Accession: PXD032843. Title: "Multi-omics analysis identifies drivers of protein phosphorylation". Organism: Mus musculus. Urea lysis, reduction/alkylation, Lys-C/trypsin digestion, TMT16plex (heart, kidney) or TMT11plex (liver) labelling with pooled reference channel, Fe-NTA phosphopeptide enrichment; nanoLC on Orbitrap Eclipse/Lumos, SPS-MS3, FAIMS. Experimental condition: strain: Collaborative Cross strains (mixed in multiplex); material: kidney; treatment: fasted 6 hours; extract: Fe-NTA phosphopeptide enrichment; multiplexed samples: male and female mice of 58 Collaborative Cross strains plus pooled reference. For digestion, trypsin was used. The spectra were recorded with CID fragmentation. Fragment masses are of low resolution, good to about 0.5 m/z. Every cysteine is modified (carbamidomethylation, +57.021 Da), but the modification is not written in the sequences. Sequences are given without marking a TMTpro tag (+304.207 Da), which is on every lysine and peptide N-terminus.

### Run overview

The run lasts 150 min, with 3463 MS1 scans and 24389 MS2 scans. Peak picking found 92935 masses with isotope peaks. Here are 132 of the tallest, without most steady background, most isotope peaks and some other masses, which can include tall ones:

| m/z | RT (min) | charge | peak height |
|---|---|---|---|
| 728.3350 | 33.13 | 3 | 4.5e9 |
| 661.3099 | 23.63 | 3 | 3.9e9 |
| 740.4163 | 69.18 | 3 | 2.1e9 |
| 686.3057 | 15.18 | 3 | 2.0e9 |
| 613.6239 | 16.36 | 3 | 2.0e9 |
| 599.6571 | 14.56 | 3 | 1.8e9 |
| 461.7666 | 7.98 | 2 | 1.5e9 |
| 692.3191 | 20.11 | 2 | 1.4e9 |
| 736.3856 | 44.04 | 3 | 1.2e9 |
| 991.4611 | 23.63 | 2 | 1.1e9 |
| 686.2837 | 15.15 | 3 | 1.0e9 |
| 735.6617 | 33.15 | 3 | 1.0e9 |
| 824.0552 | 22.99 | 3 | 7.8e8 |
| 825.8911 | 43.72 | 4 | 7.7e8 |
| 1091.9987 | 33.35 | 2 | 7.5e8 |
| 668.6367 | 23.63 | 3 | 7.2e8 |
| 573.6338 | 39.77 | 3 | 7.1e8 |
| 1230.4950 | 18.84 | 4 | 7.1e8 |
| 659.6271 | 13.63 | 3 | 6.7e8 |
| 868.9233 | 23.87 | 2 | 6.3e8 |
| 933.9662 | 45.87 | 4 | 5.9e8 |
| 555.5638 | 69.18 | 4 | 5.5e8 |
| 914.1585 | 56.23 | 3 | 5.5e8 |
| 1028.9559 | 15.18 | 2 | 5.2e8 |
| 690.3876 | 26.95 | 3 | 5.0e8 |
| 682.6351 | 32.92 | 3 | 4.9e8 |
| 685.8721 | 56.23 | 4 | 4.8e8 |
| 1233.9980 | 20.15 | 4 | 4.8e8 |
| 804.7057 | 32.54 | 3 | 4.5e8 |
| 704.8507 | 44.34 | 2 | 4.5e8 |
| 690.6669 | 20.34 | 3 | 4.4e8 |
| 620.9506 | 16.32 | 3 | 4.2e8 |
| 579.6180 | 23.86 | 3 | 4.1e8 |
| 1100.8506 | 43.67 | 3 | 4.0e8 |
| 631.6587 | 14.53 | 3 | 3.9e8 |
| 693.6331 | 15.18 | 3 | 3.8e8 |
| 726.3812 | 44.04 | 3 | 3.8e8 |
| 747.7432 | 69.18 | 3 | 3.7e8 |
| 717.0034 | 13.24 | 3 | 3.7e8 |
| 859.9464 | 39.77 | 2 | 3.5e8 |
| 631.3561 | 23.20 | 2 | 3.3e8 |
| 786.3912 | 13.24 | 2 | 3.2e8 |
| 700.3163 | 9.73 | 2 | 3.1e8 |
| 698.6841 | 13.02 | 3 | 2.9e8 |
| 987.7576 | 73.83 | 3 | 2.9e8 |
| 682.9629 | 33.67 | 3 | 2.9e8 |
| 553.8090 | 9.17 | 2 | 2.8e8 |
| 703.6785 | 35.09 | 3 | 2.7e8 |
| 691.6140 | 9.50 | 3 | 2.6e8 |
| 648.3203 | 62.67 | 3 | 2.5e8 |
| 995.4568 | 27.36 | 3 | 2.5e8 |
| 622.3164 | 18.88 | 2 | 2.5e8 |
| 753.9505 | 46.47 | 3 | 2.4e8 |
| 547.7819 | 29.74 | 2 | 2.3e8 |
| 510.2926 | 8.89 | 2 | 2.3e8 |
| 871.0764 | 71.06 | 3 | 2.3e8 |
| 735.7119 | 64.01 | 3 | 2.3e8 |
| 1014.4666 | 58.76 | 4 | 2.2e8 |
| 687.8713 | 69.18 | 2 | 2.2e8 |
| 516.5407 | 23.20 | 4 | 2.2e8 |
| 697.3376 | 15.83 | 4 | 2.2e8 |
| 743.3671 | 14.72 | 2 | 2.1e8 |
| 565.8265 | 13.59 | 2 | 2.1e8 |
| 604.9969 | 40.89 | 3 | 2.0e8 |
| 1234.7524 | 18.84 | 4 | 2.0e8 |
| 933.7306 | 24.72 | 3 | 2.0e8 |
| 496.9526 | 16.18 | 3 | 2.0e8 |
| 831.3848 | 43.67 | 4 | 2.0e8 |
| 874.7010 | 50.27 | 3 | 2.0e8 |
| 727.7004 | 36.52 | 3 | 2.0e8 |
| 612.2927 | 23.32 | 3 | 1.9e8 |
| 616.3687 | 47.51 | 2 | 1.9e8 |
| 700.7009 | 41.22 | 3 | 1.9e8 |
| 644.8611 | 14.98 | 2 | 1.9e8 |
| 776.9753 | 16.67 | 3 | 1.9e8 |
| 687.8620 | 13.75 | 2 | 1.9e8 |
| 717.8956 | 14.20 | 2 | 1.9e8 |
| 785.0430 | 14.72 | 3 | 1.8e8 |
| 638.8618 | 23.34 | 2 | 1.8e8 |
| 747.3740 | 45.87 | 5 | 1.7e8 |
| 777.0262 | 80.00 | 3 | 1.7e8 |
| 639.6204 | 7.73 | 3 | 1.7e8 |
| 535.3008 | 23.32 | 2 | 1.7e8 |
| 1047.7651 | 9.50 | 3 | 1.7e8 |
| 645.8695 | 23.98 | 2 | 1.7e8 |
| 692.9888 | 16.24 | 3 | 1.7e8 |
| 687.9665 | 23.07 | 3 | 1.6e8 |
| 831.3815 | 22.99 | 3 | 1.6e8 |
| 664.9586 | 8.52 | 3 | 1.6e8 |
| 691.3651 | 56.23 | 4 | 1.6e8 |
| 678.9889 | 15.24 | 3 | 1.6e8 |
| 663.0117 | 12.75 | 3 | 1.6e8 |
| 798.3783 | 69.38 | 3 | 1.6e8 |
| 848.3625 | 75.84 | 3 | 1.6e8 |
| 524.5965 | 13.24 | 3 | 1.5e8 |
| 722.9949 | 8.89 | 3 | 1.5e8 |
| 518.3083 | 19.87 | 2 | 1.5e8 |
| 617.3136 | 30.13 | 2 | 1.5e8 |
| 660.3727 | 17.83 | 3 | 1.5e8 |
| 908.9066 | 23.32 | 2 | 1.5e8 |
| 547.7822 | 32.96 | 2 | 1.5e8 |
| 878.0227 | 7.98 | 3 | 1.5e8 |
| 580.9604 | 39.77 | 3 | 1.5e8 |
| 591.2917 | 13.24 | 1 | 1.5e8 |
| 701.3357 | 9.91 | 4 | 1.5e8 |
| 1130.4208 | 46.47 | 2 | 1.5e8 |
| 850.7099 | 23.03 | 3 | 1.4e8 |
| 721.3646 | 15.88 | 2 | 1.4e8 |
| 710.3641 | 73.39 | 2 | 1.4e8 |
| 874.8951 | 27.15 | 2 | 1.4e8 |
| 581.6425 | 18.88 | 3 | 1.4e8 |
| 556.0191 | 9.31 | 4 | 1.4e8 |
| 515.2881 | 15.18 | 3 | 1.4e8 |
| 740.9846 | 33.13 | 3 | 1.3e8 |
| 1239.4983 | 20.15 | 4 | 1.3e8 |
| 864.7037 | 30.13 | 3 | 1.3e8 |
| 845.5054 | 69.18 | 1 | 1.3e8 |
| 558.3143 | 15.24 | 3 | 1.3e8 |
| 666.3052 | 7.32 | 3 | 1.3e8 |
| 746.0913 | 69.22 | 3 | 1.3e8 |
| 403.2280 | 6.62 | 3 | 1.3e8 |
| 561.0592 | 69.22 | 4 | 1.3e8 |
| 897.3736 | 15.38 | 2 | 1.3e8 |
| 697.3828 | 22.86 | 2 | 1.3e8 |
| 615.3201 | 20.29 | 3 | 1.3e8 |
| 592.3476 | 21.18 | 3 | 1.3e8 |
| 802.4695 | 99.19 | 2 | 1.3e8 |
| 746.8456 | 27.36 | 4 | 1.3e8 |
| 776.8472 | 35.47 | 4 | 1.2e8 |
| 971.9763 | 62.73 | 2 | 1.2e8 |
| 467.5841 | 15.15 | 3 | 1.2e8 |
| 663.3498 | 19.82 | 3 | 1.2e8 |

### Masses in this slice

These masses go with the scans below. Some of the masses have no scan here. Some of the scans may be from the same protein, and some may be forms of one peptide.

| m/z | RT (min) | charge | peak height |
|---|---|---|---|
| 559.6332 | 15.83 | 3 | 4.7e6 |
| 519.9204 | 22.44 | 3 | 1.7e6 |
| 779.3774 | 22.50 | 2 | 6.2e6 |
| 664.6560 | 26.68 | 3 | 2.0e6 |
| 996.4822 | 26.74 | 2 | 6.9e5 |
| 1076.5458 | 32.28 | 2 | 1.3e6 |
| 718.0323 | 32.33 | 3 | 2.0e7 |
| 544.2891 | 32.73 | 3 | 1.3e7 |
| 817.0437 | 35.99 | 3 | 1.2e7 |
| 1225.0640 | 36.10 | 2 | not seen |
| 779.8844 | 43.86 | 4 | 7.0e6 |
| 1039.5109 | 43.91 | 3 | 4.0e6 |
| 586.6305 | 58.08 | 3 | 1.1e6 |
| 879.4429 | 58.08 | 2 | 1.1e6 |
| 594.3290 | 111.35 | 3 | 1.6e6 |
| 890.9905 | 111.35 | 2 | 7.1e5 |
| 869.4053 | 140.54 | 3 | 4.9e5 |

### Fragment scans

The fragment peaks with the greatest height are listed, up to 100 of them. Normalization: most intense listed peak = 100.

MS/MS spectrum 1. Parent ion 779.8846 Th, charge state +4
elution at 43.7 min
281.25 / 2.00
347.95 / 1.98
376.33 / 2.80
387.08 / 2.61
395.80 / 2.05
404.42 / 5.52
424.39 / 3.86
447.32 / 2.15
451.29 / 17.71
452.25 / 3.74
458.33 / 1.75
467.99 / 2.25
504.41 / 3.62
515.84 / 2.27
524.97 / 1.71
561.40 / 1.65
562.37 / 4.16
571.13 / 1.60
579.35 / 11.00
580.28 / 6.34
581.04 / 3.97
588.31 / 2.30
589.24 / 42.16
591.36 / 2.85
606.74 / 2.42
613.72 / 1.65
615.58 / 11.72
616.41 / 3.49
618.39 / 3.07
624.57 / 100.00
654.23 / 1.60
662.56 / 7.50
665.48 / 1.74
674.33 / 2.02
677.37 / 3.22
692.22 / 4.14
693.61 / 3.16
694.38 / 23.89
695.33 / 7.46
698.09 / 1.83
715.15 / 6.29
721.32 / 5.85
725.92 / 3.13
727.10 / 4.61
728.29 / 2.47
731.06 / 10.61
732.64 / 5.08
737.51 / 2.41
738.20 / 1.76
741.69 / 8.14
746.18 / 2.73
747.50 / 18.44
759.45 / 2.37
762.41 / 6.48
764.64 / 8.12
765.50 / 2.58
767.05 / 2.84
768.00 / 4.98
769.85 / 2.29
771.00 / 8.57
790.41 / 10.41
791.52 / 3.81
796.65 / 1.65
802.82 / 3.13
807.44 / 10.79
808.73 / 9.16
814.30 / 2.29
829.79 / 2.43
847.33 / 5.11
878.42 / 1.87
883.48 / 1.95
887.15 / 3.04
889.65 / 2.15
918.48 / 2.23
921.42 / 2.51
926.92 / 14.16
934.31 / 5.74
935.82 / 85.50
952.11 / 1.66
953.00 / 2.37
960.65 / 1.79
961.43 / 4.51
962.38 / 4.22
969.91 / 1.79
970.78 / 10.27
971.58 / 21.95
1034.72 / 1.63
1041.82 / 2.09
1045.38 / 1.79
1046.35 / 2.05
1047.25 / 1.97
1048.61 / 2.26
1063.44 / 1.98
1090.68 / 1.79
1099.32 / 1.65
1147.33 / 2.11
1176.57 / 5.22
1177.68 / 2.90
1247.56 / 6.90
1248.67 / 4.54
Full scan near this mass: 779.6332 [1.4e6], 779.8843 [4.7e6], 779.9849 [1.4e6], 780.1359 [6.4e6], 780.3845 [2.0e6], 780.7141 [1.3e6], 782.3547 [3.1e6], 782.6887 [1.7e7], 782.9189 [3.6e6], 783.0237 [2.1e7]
Best candidate: AAGSAQGSNQAPNS[Phospho]PSEGNSLLDQK
Assignment confidence: high
Competing matches: AAGSAQGSNQAPNSPS[Phospho]EGNSLLDQK (very low)
What each peak is for the leading candidate: y1 at 451.29; y2 at 579.35; y3 at 694.38; y4 at 807.44; y14^2 at 935.82; y15^2 at 970.78; b1 at 376.33; b2 at 447.32; b4 at 591.36; b6 at 790.41; b9 at 1048.61; b10 at 1176.57; b11 at 1247.56; b11^2 at 624.57; y2-17 at 562.37; y3-17 at 677.37; b14-98^2 at 764.64; y14-17^2 or y14-18^2 at 926.92; y1+i at 452.25; y3+i at 695.33; b6+i at 791.52; b10+i at 1177.68; b11+i at 1248.67

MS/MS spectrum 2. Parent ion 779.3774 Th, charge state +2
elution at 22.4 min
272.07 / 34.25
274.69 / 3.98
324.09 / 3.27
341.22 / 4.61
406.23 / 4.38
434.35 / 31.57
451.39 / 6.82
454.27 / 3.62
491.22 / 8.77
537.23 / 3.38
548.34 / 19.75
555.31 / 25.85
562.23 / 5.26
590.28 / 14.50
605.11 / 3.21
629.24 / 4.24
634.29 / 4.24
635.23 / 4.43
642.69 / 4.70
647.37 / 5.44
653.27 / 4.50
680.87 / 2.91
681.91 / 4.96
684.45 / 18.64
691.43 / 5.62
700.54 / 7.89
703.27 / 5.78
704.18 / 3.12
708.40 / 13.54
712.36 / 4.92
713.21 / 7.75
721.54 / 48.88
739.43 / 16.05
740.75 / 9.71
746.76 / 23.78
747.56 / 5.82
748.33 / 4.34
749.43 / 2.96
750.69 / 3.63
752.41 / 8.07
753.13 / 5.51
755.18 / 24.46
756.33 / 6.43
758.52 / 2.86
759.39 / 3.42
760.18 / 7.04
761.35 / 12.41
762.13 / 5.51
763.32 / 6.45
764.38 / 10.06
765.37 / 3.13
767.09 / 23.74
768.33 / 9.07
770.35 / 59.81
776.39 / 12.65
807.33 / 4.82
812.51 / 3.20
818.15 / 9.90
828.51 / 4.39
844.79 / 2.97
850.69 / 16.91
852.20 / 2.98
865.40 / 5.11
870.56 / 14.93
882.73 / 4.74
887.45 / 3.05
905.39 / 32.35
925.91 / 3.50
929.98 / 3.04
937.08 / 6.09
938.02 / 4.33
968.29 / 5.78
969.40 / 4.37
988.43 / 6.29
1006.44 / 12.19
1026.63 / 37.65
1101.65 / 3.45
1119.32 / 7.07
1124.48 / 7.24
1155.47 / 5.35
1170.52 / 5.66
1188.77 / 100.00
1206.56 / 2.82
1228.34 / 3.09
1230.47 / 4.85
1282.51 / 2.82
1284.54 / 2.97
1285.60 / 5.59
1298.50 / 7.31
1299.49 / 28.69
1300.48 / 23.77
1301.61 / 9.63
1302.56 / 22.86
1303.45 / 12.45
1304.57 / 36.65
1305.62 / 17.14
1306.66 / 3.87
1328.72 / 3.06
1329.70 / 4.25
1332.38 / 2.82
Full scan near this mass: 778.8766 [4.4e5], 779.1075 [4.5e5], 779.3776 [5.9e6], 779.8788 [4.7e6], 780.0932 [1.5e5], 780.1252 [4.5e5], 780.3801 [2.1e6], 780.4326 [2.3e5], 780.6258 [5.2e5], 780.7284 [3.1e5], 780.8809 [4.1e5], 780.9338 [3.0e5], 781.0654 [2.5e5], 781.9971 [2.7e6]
Best candidate: EGVGEETLS[Phospho]PR
Assignment confidence: very high
What each peak is: y2 at 272.07; y5 at 653.27; y8 at 968.29; y10 at 1124.48; b1 at 434.35; b2 at 491.22; b3 at 590.28; b4 at 647.37; b5 at 776.39; b6 at 905.39; b7 at 1006.44; y3-98 at 341.22; y4-98 at 454.27; y5-98 at 555.31; y5-18 at 635.23; y6-98 at 684.45; y6-18 at 764.38; b4-18 at 629.24; b6-18 at 887.45; b7-18 at 988.43; b10-98 at 1285.60; a1 at 406.23; a3 at 562.23; precursor-18^2 at 770.35; y6-18+i at 765.37

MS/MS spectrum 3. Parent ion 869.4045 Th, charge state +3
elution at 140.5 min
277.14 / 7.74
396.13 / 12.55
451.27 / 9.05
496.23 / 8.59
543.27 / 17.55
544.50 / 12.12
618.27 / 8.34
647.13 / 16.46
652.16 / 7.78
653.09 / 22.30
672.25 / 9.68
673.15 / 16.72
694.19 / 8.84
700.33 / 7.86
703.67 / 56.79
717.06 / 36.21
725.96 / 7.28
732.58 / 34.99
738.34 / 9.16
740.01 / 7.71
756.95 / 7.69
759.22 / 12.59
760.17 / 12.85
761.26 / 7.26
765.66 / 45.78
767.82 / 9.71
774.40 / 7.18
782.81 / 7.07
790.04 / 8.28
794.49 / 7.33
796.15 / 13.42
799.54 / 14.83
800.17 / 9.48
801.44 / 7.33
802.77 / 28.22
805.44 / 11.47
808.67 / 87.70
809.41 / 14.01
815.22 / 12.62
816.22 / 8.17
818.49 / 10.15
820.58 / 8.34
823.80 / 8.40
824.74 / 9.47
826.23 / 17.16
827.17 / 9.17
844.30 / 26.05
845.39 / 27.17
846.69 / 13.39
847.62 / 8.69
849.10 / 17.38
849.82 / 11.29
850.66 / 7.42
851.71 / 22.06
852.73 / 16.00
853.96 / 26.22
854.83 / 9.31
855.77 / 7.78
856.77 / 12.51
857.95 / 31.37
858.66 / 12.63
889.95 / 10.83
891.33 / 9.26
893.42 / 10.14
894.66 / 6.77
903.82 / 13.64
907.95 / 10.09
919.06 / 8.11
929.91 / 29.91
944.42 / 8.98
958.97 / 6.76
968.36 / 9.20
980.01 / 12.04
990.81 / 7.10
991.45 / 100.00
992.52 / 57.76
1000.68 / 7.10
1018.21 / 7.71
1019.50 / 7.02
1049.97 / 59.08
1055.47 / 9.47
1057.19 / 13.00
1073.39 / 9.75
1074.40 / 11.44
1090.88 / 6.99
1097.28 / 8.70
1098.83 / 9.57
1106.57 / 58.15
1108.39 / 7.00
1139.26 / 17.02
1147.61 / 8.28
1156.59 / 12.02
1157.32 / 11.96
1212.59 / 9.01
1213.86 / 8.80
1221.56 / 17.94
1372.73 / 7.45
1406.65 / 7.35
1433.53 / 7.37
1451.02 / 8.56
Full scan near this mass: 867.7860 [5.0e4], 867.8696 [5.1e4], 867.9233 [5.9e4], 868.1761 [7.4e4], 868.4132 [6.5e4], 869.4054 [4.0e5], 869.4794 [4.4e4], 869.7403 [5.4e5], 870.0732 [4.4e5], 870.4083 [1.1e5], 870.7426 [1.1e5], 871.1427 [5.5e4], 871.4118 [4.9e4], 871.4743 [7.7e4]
Best candidate: S[Phospho]VDSAFPFGLQGNTEYLTEF
Assignment confidence: low
Competing matches: SVDS[Phospho]AFPFGLQGNTEYLTEF (low)
What each peak is for the leading candidate: y3 at 396.13; y5 at 672.25; y6 at 801.44; y9 at 1073.39; b5 at 844.30; b6 at 991.45; b10^2 at 703.67; b12^2 at 796.15; b14^2 at 903.82; b16^2 at 1049.97; b18^2 at 1156.59; y2-18 at 277.14; y9-18 at 1055.47; b6-98 at 893.42; b15-98^2 at 919.06; b15-18^2 at 958.97; b16-98^2 at 1000.68; b17-98^2 at 1057.19; a2 at 543.27; b6+i at 992.52

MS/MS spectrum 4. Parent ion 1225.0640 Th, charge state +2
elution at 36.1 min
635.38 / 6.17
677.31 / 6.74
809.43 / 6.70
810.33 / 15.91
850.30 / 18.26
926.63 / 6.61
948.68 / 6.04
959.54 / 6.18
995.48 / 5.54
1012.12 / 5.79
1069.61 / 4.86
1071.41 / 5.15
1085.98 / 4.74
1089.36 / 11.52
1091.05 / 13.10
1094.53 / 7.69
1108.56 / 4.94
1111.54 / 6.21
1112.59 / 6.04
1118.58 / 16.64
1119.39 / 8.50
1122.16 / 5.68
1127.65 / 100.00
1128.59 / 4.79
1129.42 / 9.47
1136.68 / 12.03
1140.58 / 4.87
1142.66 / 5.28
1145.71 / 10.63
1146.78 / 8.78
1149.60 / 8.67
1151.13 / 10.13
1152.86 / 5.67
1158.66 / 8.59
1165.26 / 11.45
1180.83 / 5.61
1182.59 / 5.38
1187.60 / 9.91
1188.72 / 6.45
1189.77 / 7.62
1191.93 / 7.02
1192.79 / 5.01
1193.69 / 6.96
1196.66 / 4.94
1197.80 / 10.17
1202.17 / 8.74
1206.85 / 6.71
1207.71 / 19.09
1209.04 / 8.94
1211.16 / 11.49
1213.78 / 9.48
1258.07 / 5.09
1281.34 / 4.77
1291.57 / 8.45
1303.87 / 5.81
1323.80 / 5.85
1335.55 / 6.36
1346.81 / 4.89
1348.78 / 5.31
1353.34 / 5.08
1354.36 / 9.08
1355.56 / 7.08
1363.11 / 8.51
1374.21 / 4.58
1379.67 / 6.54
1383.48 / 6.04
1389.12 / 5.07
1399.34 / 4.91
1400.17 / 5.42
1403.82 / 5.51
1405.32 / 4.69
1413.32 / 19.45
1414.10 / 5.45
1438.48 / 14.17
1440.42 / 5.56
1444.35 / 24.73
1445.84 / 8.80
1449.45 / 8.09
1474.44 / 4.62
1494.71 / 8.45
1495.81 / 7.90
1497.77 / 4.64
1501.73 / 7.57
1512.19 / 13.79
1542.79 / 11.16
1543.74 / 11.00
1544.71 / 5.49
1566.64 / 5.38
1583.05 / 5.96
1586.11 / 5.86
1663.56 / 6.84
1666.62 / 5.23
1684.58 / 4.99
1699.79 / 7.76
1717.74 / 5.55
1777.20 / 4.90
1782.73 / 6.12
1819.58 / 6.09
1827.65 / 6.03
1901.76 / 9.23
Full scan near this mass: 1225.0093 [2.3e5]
Best candidate: SYGS[Phospho]QPNS[Phospho]PTSEDLAK
Assignment confidence: very low
Competing matches: S[Phospho]YGSQPNS[Phospho]PTSEDLAK (very low); SYGS[Phospho]QPNSPTS[Phospho]EDLAK (very low); S[Phospho]YGSQPNSPTS[Phospho]EDLAK (very low)
What each peak is for the leading candidate: y3 at 635.38; y10 at 1445.84; y11 at 1542.79; b7 at 1118.58; b12 at 1699.79; b5-98 at 809.43; b8-98 at 1187.60; b7+i at 1119.39; b8-98+i at 1188.72; y11+i at 1543.74

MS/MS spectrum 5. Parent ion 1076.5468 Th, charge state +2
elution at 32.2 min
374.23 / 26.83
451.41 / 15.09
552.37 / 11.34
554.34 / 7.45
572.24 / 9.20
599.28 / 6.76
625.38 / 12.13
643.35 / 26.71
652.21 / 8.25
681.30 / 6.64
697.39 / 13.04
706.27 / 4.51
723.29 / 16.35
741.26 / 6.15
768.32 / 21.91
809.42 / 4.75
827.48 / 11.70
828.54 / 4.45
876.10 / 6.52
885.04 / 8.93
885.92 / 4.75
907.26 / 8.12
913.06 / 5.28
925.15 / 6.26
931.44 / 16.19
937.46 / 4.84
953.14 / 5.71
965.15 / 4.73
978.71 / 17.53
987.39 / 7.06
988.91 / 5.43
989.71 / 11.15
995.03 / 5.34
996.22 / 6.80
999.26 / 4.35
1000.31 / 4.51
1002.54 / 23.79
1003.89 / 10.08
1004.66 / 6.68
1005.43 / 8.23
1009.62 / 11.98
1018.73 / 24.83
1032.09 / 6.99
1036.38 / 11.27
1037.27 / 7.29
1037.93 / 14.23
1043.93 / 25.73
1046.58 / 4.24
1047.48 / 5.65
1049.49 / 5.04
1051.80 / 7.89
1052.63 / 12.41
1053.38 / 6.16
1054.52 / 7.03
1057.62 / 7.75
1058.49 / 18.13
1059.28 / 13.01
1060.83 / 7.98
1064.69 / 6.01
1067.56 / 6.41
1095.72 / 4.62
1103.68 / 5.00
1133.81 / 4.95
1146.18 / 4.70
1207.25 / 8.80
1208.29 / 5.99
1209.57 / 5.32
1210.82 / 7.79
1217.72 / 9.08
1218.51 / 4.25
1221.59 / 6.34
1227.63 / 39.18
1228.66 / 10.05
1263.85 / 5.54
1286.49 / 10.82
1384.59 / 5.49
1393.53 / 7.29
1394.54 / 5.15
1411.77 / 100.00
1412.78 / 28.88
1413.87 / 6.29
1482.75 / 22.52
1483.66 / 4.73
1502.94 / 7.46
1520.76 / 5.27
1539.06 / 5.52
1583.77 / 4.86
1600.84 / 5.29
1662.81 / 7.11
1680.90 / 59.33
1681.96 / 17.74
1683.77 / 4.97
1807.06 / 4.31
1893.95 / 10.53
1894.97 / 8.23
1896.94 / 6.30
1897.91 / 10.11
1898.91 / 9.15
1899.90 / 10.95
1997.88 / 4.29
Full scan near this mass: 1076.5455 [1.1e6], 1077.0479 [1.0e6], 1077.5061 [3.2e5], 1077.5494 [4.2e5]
Best candidate: S[Phospho]PTAPSPQAYSETK
Assignment confidence: very high
What each peak is: y1 at 451.41; y2 at 552.37; y3 at 681.30; y4 at 768.32; y5 at 931.44; y6 at 1002.54; y8 at 1227.63; y10 at 1411.77; y11 at 1482.75; y13 at 1680.90; b4 at 741.26; b9 at 1221.59; b10 at 1384.59; b12 at 1600.84; y8-18 at 1209.57; y10-18^2 at 697.39; y13-18 at 1662.81; b3-98 at 572.24; b3-18 at 652.21; b4-98 at 643.35; b4-18 at 723.29; b6-98 at 827.48; b8-98 at 1052.63; b13-18 at 1683.77; precursor-18^2 at 1067.56; b6-98+i at 828.54; y8+i at 1228.66; y10+i at 1412.78; y11+i at 1483.66; y13+i at 1681.96

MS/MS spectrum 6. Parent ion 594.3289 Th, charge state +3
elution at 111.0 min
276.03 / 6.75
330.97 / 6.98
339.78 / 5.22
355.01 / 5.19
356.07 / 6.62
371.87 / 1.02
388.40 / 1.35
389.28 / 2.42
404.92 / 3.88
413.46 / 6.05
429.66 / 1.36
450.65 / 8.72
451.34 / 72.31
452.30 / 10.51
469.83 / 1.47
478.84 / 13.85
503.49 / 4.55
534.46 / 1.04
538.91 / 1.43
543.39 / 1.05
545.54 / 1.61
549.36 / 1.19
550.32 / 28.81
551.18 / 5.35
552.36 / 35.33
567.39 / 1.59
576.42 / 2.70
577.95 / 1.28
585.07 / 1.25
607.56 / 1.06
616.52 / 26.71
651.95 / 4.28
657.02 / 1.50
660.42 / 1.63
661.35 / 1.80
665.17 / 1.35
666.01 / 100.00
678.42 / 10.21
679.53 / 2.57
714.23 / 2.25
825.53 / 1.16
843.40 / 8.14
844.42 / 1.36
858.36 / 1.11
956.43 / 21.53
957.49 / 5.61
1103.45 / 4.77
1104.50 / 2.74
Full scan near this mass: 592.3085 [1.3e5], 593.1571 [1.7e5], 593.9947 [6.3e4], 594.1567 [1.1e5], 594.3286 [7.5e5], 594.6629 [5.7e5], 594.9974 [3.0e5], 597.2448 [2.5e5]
Best candidate: S[Phospho]LEELFQVK
Assignment confidence: very high
What each peak is: y1 at 451.34; y2 at 550.32; y3 at 678.42; y3^2 at 339.78; y4 at 825.53; b3 at 714.23; b4 at 843.40; b5 at 956.43; b5^2 at 478.84; b6 at 1103.45; b6^2 at 552.36; b7^2 at 616.52; b8^2 at 666.01; b6-98^2 at 503.49; y1+i at 452.30; y2+i at 551.18; y3+i at 679.53; b4+i at 844.42; b5+i at 957.49; b6+i at 1104.50

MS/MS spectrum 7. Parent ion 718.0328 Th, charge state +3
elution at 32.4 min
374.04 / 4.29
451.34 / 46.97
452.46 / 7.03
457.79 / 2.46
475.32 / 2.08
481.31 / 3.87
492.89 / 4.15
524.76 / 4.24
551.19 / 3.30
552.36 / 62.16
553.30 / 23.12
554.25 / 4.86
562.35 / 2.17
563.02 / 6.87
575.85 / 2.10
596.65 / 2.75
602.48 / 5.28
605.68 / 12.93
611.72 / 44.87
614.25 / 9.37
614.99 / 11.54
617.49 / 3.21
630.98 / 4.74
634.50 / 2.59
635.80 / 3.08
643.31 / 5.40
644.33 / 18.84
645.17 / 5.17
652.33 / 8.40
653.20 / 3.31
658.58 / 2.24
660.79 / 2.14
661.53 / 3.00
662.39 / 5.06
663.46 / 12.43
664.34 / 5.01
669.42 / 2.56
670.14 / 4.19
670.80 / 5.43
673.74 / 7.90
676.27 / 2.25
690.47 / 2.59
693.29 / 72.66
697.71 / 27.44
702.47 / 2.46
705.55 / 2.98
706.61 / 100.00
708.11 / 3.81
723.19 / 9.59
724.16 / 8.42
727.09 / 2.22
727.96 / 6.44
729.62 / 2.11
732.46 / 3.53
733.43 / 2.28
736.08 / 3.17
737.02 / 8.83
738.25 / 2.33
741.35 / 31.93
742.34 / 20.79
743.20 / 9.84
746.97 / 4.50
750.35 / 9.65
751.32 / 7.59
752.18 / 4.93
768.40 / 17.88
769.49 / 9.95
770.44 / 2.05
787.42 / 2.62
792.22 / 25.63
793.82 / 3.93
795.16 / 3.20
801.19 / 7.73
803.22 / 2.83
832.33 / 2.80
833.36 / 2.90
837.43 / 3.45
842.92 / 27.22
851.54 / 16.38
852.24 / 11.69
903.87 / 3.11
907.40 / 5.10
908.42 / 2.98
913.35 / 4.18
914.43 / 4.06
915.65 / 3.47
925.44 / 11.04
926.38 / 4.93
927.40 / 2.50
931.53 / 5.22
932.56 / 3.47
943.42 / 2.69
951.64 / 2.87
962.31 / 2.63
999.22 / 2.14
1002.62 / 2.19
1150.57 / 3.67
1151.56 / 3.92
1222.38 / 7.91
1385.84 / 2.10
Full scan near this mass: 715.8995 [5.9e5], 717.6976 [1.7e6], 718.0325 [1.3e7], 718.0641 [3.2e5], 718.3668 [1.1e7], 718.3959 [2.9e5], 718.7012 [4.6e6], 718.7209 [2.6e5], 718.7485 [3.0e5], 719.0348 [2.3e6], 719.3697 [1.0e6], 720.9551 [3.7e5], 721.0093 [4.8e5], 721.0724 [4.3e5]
The same neutral mass as scan 5, in a different charge state and at about the same time. Recurring here: that scan's b4, y1, y2, y4, y5 and y6.
Best candidate: S[Phospho]PTAPSPQAYSETK
Assignment confidence: very high
What each peak is: y1 at 451.34; y2 at 552.36; y4 at 768.40; y5 at 931.53; y6 at 1002.62; y8^2 at 614.25; y10^2 at 706.61; b4 at 741.35; b6 at 925.44; b8 at 1150.57; b9^2 at 611.72; b10^2 at 693.29; b13^2 at 851.54; y3-18 at 663.46; y4-18 at 750.35; b3-18 at 652.33; b6-18 at 907.40; b10-98^2 at 644.33; y1+i at 452.46; y2+i at 553.30; b3-18+i at 653.20; y4+i at 769.49; b6-18+i at 908.42; b6+i at 926.38; y5+i at 932.56

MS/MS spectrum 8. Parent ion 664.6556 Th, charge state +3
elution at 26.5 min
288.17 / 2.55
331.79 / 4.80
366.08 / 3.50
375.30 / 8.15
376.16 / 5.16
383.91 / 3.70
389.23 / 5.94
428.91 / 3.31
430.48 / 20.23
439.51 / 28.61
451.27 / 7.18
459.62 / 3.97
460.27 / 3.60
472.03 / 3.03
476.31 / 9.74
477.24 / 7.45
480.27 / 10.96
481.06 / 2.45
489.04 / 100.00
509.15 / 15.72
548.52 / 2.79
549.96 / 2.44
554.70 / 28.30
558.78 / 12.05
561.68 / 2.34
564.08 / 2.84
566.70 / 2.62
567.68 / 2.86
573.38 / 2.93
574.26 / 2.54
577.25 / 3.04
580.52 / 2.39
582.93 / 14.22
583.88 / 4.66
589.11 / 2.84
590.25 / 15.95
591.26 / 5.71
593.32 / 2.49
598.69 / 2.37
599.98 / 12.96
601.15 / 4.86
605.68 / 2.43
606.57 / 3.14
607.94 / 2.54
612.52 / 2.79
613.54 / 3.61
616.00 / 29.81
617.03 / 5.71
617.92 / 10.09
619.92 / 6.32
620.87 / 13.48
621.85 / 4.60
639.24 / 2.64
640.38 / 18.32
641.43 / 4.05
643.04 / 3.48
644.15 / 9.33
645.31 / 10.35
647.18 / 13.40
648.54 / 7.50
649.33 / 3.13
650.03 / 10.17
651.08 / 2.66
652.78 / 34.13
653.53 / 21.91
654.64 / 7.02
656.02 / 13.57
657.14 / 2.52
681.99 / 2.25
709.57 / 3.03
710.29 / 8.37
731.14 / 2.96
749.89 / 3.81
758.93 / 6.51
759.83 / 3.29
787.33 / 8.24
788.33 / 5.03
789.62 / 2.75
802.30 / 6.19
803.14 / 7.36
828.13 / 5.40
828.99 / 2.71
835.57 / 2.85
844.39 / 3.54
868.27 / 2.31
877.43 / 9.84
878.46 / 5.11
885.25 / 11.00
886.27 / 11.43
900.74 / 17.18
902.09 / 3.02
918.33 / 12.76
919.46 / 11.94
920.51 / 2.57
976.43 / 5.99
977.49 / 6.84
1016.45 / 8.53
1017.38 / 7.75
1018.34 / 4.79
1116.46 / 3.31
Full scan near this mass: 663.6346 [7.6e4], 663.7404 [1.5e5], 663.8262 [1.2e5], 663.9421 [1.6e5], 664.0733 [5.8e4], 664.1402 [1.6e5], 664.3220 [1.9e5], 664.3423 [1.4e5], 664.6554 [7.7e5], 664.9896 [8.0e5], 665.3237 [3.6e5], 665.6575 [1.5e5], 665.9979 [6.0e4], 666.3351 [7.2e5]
Best candidate: ATANSQVMGS[Phospho]ANSTLR
Assignment confidence: very high
What each peak is: y2 at 288.17; y3 at 389.23; y4 at 476.31; y5 at 590.25; y8 at 885.25; y9 at 1016.45; b6 at 877.43; b7^2 at 489.04; b8^2 at 554.70; b9^2 at 582.93; y8-98 at 787.33; b4-17 at 645.31; b11-98^2 at 652.78; b12-98^2 at 710.29; y9^2 or y10-98^2 at 509.15; y5+i at 591.26; y8-98+i at 788.33; b6+i at 878.46

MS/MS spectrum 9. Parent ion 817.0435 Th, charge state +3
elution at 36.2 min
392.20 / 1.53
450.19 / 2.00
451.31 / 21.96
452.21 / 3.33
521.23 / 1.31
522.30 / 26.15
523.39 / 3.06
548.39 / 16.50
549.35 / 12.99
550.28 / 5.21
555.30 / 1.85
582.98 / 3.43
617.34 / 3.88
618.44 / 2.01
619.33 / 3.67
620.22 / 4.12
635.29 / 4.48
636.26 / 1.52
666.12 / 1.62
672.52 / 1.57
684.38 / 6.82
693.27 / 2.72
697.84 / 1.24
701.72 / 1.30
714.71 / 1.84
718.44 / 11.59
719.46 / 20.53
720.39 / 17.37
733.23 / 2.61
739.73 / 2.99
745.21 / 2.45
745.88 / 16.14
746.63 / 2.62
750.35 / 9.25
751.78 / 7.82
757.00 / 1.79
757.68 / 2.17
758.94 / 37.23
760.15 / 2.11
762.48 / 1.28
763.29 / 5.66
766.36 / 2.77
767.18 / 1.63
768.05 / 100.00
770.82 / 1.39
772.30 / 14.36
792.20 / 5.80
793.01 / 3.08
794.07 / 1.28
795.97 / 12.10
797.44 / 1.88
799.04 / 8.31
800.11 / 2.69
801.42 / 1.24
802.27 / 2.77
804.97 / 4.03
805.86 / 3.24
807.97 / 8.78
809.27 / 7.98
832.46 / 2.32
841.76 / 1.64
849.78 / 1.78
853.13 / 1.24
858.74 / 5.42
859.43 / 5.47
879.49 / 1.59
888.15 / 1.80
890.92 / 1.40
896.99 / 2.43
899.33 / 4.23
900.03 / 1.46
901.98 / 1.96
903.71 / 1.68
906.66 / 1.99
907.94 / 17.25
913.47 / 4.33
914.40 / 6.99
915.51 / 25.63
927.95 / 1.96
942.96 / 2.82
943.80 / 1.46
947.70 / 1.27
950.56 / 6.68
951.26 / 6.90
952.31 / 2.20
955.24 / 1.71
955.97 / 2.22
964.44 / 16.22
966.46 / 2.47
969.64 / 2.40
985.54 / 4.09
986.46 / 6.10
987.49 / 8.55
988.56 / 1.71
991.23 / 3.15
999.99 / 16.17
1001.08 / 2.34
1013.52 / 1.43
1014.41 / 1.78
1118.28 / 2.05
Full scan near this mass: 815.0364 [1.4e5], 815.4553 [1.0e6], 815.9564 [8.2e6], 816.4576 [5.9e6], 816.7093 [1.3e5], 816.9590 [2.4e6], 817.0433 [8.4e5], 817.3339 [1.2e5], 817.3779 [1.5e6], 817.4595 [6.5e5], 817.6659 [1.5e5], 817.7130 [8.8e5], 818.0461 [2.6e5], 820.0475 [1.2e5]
Best candidate: SYGS[Phospho]QPNS[Phospho]PTSEDLAK
Assignment confidence: high
What each peak is: y1 at 451.31; y2 at 522.30; y4 at 750.35; y6 at 966.46; y8^2 at 582.98; y11^2 at 772.30; b13^2 at 907.94; b14^2 at 964.44; b15^2 at 999.99; b5-98 at 809.27; b6-17 at 987.49; b14-98^2 at 915.51; y1+i at 452.21; y2+i at 523.39; b6-17+i at 988.56

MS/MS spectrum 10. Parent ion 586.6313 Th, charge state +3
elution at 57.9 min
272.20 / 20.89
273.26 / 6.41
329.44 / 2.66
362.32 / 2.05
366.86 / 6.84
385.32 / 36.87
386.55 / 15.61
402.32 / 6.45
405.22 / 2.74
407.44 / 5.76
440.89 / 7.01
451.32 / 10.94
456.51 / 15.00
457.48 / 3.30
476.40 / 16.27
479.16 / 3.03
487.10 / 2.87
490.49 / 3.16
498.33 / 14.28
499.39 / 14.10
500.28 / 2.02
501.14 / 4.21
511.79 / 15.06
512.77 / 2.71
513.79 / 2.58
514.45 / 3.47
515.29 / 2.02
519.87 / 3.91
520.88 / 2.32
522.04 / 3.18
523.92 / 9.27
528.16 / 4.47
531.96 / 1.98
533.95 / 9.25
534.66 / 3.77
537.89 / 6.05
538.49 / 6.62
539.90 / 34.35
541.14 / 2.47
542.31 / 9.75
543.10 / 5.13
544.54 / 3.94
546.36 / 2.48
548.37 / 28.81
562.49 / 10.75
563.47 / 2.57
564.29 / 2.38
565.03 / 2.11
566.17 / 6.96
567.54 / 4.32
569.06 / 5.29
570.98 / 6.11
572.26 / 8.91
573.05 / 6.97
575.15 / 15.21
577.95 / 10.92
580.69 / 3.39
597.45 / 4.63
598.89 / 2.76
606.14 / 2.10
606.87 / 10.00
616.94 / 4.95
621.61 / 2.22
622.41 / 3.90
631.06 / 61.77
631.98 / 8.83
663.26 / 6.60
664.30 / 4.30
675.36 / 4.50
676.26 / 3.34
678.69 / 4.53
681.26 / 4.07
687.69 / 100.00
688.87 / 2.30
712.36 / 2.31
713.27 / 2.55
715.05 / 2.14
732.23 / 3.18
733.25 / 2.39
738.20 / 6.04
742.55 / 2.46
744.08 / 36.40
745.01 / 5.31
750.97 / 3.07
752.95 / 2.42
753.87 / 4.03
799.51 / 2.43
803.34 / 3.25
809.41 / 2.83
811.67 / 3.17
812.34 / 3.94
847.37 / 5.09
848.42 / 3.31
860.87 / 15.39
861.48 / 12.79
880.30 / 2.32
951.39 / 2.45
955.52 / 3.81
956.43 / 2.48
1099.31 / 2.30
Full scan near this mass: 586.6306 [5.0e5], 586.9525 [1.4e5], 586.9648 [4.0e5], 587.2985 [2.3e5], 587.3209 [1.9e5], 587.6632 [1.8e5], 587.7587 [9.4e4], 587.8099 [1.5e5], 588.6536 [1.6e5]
Best candidate: GPSEGAY[Phospho]DVILPR
Assignment confidence: high
What each peak is: y2 at 272.20; y3 at 385.32; y4 at 498.33; y5 at 597.45; y6 at 712.36; y7 at 955.52; y9^2 at 542.31; y10^2 at 606.87; b1 at 362.32; b3 at 546.36; b4 at 675.36; b7^2 at 523.92; b9^2 at 631.06; b10^2 at 687.69; b11^2 at 744.08; b8-18^2 at 572.26; y7+i at 956.43

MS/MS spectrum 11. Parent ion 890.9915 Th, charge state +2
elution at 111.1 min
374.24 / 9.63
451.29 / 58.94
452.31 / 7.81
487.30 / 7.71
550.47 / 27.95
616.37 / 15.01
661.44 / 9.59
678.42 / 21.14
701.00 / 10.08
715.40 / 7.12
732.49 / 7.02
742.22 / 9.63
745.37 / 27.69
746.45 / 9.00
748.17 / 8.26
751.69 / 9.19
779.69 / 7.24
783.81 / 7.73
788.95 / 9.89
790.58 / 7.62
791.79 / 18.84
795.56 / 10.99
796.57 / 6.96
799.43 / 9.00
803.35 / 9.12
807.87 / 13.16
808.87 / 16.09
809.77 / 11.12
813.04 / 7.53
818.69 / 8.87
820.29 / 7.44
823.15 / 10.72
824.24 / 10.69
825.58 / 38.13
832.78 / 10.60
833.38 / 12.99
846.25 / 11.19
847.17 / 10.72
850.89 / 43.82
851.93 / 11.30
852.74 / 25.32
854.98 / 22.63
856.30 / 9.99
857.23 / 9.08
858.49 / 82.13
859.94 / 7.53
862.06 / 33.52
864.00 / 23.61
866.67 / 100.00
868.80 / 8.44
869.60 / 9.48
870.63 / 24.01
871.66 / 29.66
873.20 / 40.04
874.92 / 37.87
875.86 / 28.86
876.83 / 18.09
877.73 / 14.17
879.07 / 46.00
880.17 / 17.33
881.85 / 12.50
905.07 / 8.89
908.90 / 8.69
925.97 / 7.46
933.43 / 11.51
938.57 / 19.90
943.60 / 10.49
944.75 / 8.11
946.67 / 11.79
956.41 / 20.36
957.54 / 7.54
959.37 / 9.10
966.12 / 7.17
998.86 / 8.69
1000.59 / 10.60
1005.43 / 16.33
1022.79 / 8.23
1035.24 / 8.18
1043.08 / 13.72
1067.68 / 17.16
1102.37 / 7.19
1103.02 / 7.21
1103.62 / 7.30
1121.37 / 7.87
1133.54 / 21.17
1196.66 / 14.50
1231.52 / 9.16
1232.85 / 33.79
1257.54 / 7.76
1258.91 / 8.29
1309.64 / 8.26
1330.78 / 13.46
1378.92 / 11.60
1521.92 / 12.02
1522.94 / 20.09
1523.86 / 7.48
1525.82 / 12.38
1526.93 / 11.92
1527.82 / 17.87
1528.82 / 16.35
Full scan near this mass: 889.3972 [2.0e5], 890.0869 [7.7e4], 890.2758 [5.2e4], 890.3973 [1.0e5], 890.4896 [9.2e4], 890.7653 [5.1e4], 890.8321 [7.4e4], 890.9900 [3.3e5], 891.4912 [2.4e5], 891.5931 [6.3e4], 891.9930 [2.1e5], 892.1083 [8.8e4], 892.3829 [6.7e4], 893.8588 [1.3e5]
Same neutral mass as scan 6, at another charge and at about the same time. The peaks in common include scan 6's b5, b6, y1, y2, y3 and y4.
Best candidate: S[Phospho]LEELFQVK
Assignment confidence: very high
What each peak is: y1 at 451.29; y2 at 550.47; y3 at 678.42; y4 at 825.58; y5 at 938.57; y6 at 1067.68; y7 at 1196.66; y8 at 1309.64; b5 at 956.41; b6 at 1103.62; b7 at 1231.52; b8 at 1330.78; y3-17 at 661.44; b2-98 at 487.30; b3-98 at 616.37; b4-98 at 745.37; b5-98 at 858.49; b6-98 at 1005.43; b7-98 at 1133.54; precursor-18^2 at 881.85; y1+i at 452.31; b4-98+i at 746.45; b5+i at 957.54

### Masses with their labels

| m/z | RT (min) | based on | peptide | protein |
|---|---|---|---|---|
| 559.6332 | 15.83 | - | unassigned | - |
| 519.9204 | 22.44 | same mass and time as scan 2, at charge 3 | EGVGEETLS[Phospho]PR | Cgnl1 |
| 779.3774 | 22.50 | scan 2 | EGVGEETLS[Phospho]PR | Cgnl1 |
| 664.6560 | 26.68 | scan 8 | ATANSQVMGS[Phospho]ANSTLR | Gprc5c |
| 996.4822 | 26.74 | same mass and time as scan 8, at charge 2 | ATANSQVMGS[Phospho]ANSTLR | Gprc5c |
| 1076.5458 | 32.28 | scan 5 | S[Phospho]PTAPSPQAYSETK | Cgnl1 |
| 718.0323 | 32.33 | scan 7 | S[Phospho]PTAPSPQAYSETK | Cgnl1 |
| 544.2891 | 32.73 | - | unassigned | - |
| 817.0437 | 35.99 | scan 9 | SYGS[Phospho]QPNS[Phospho]PTSEDLAK | Cgnl1 |
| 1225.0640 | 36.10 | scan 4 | SYGS[Phospho]QPNS[Phospho]PTSEDLAK (only a guess) | Cgnl1, if the peptide is right |
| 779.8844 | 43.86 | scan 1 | AAGSAQGSNQAPNS[Phospho]PSEGNSLLDQK (site uncertain) | Cgnl1 |
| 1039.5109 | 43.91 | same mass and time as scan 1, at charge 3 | AAGSAQGSNQAPNS[Phospho]PSEGNSLLDQK (site uncertain) | Cgnl1 |
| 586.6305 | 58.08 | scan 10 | GPSEGAY[Phospho]DVILPR | Gprc5c |
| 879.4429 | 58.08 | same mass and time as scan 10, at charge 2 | GPSEGAY[Phospho]DVILPR | Gprc5c |
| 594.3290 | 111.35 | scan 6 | S[Phospho]LEELFQVK | Cgnl1 |
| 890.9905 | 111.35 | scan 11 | S[Phospho]LEELFQVK | Cgnl1 |
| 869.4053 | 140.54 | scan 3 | S[Phospho]VDSAFPFGLQGNTEYLTEF (site uncertain) | Cgnl1 |

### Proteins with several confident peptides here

- Scans 1, 2, 3, 5, 6, 7, 9 and 11: 6 peptides of Cingulin-like protein 1 (Cgnl1, Q6AW69). These scans cover residues 196-211, 244-254, 257-270, 389-408, 588-612 and 678-686 of its 1297 residues. Scan 4 may belong here too.
- Scans 8 and 10: 2 peptides of G protein-coupled receptor, family C, group 5, member C (Gprc5c, I7HPW4). These scans cover residues 380-408 of its 441 residues.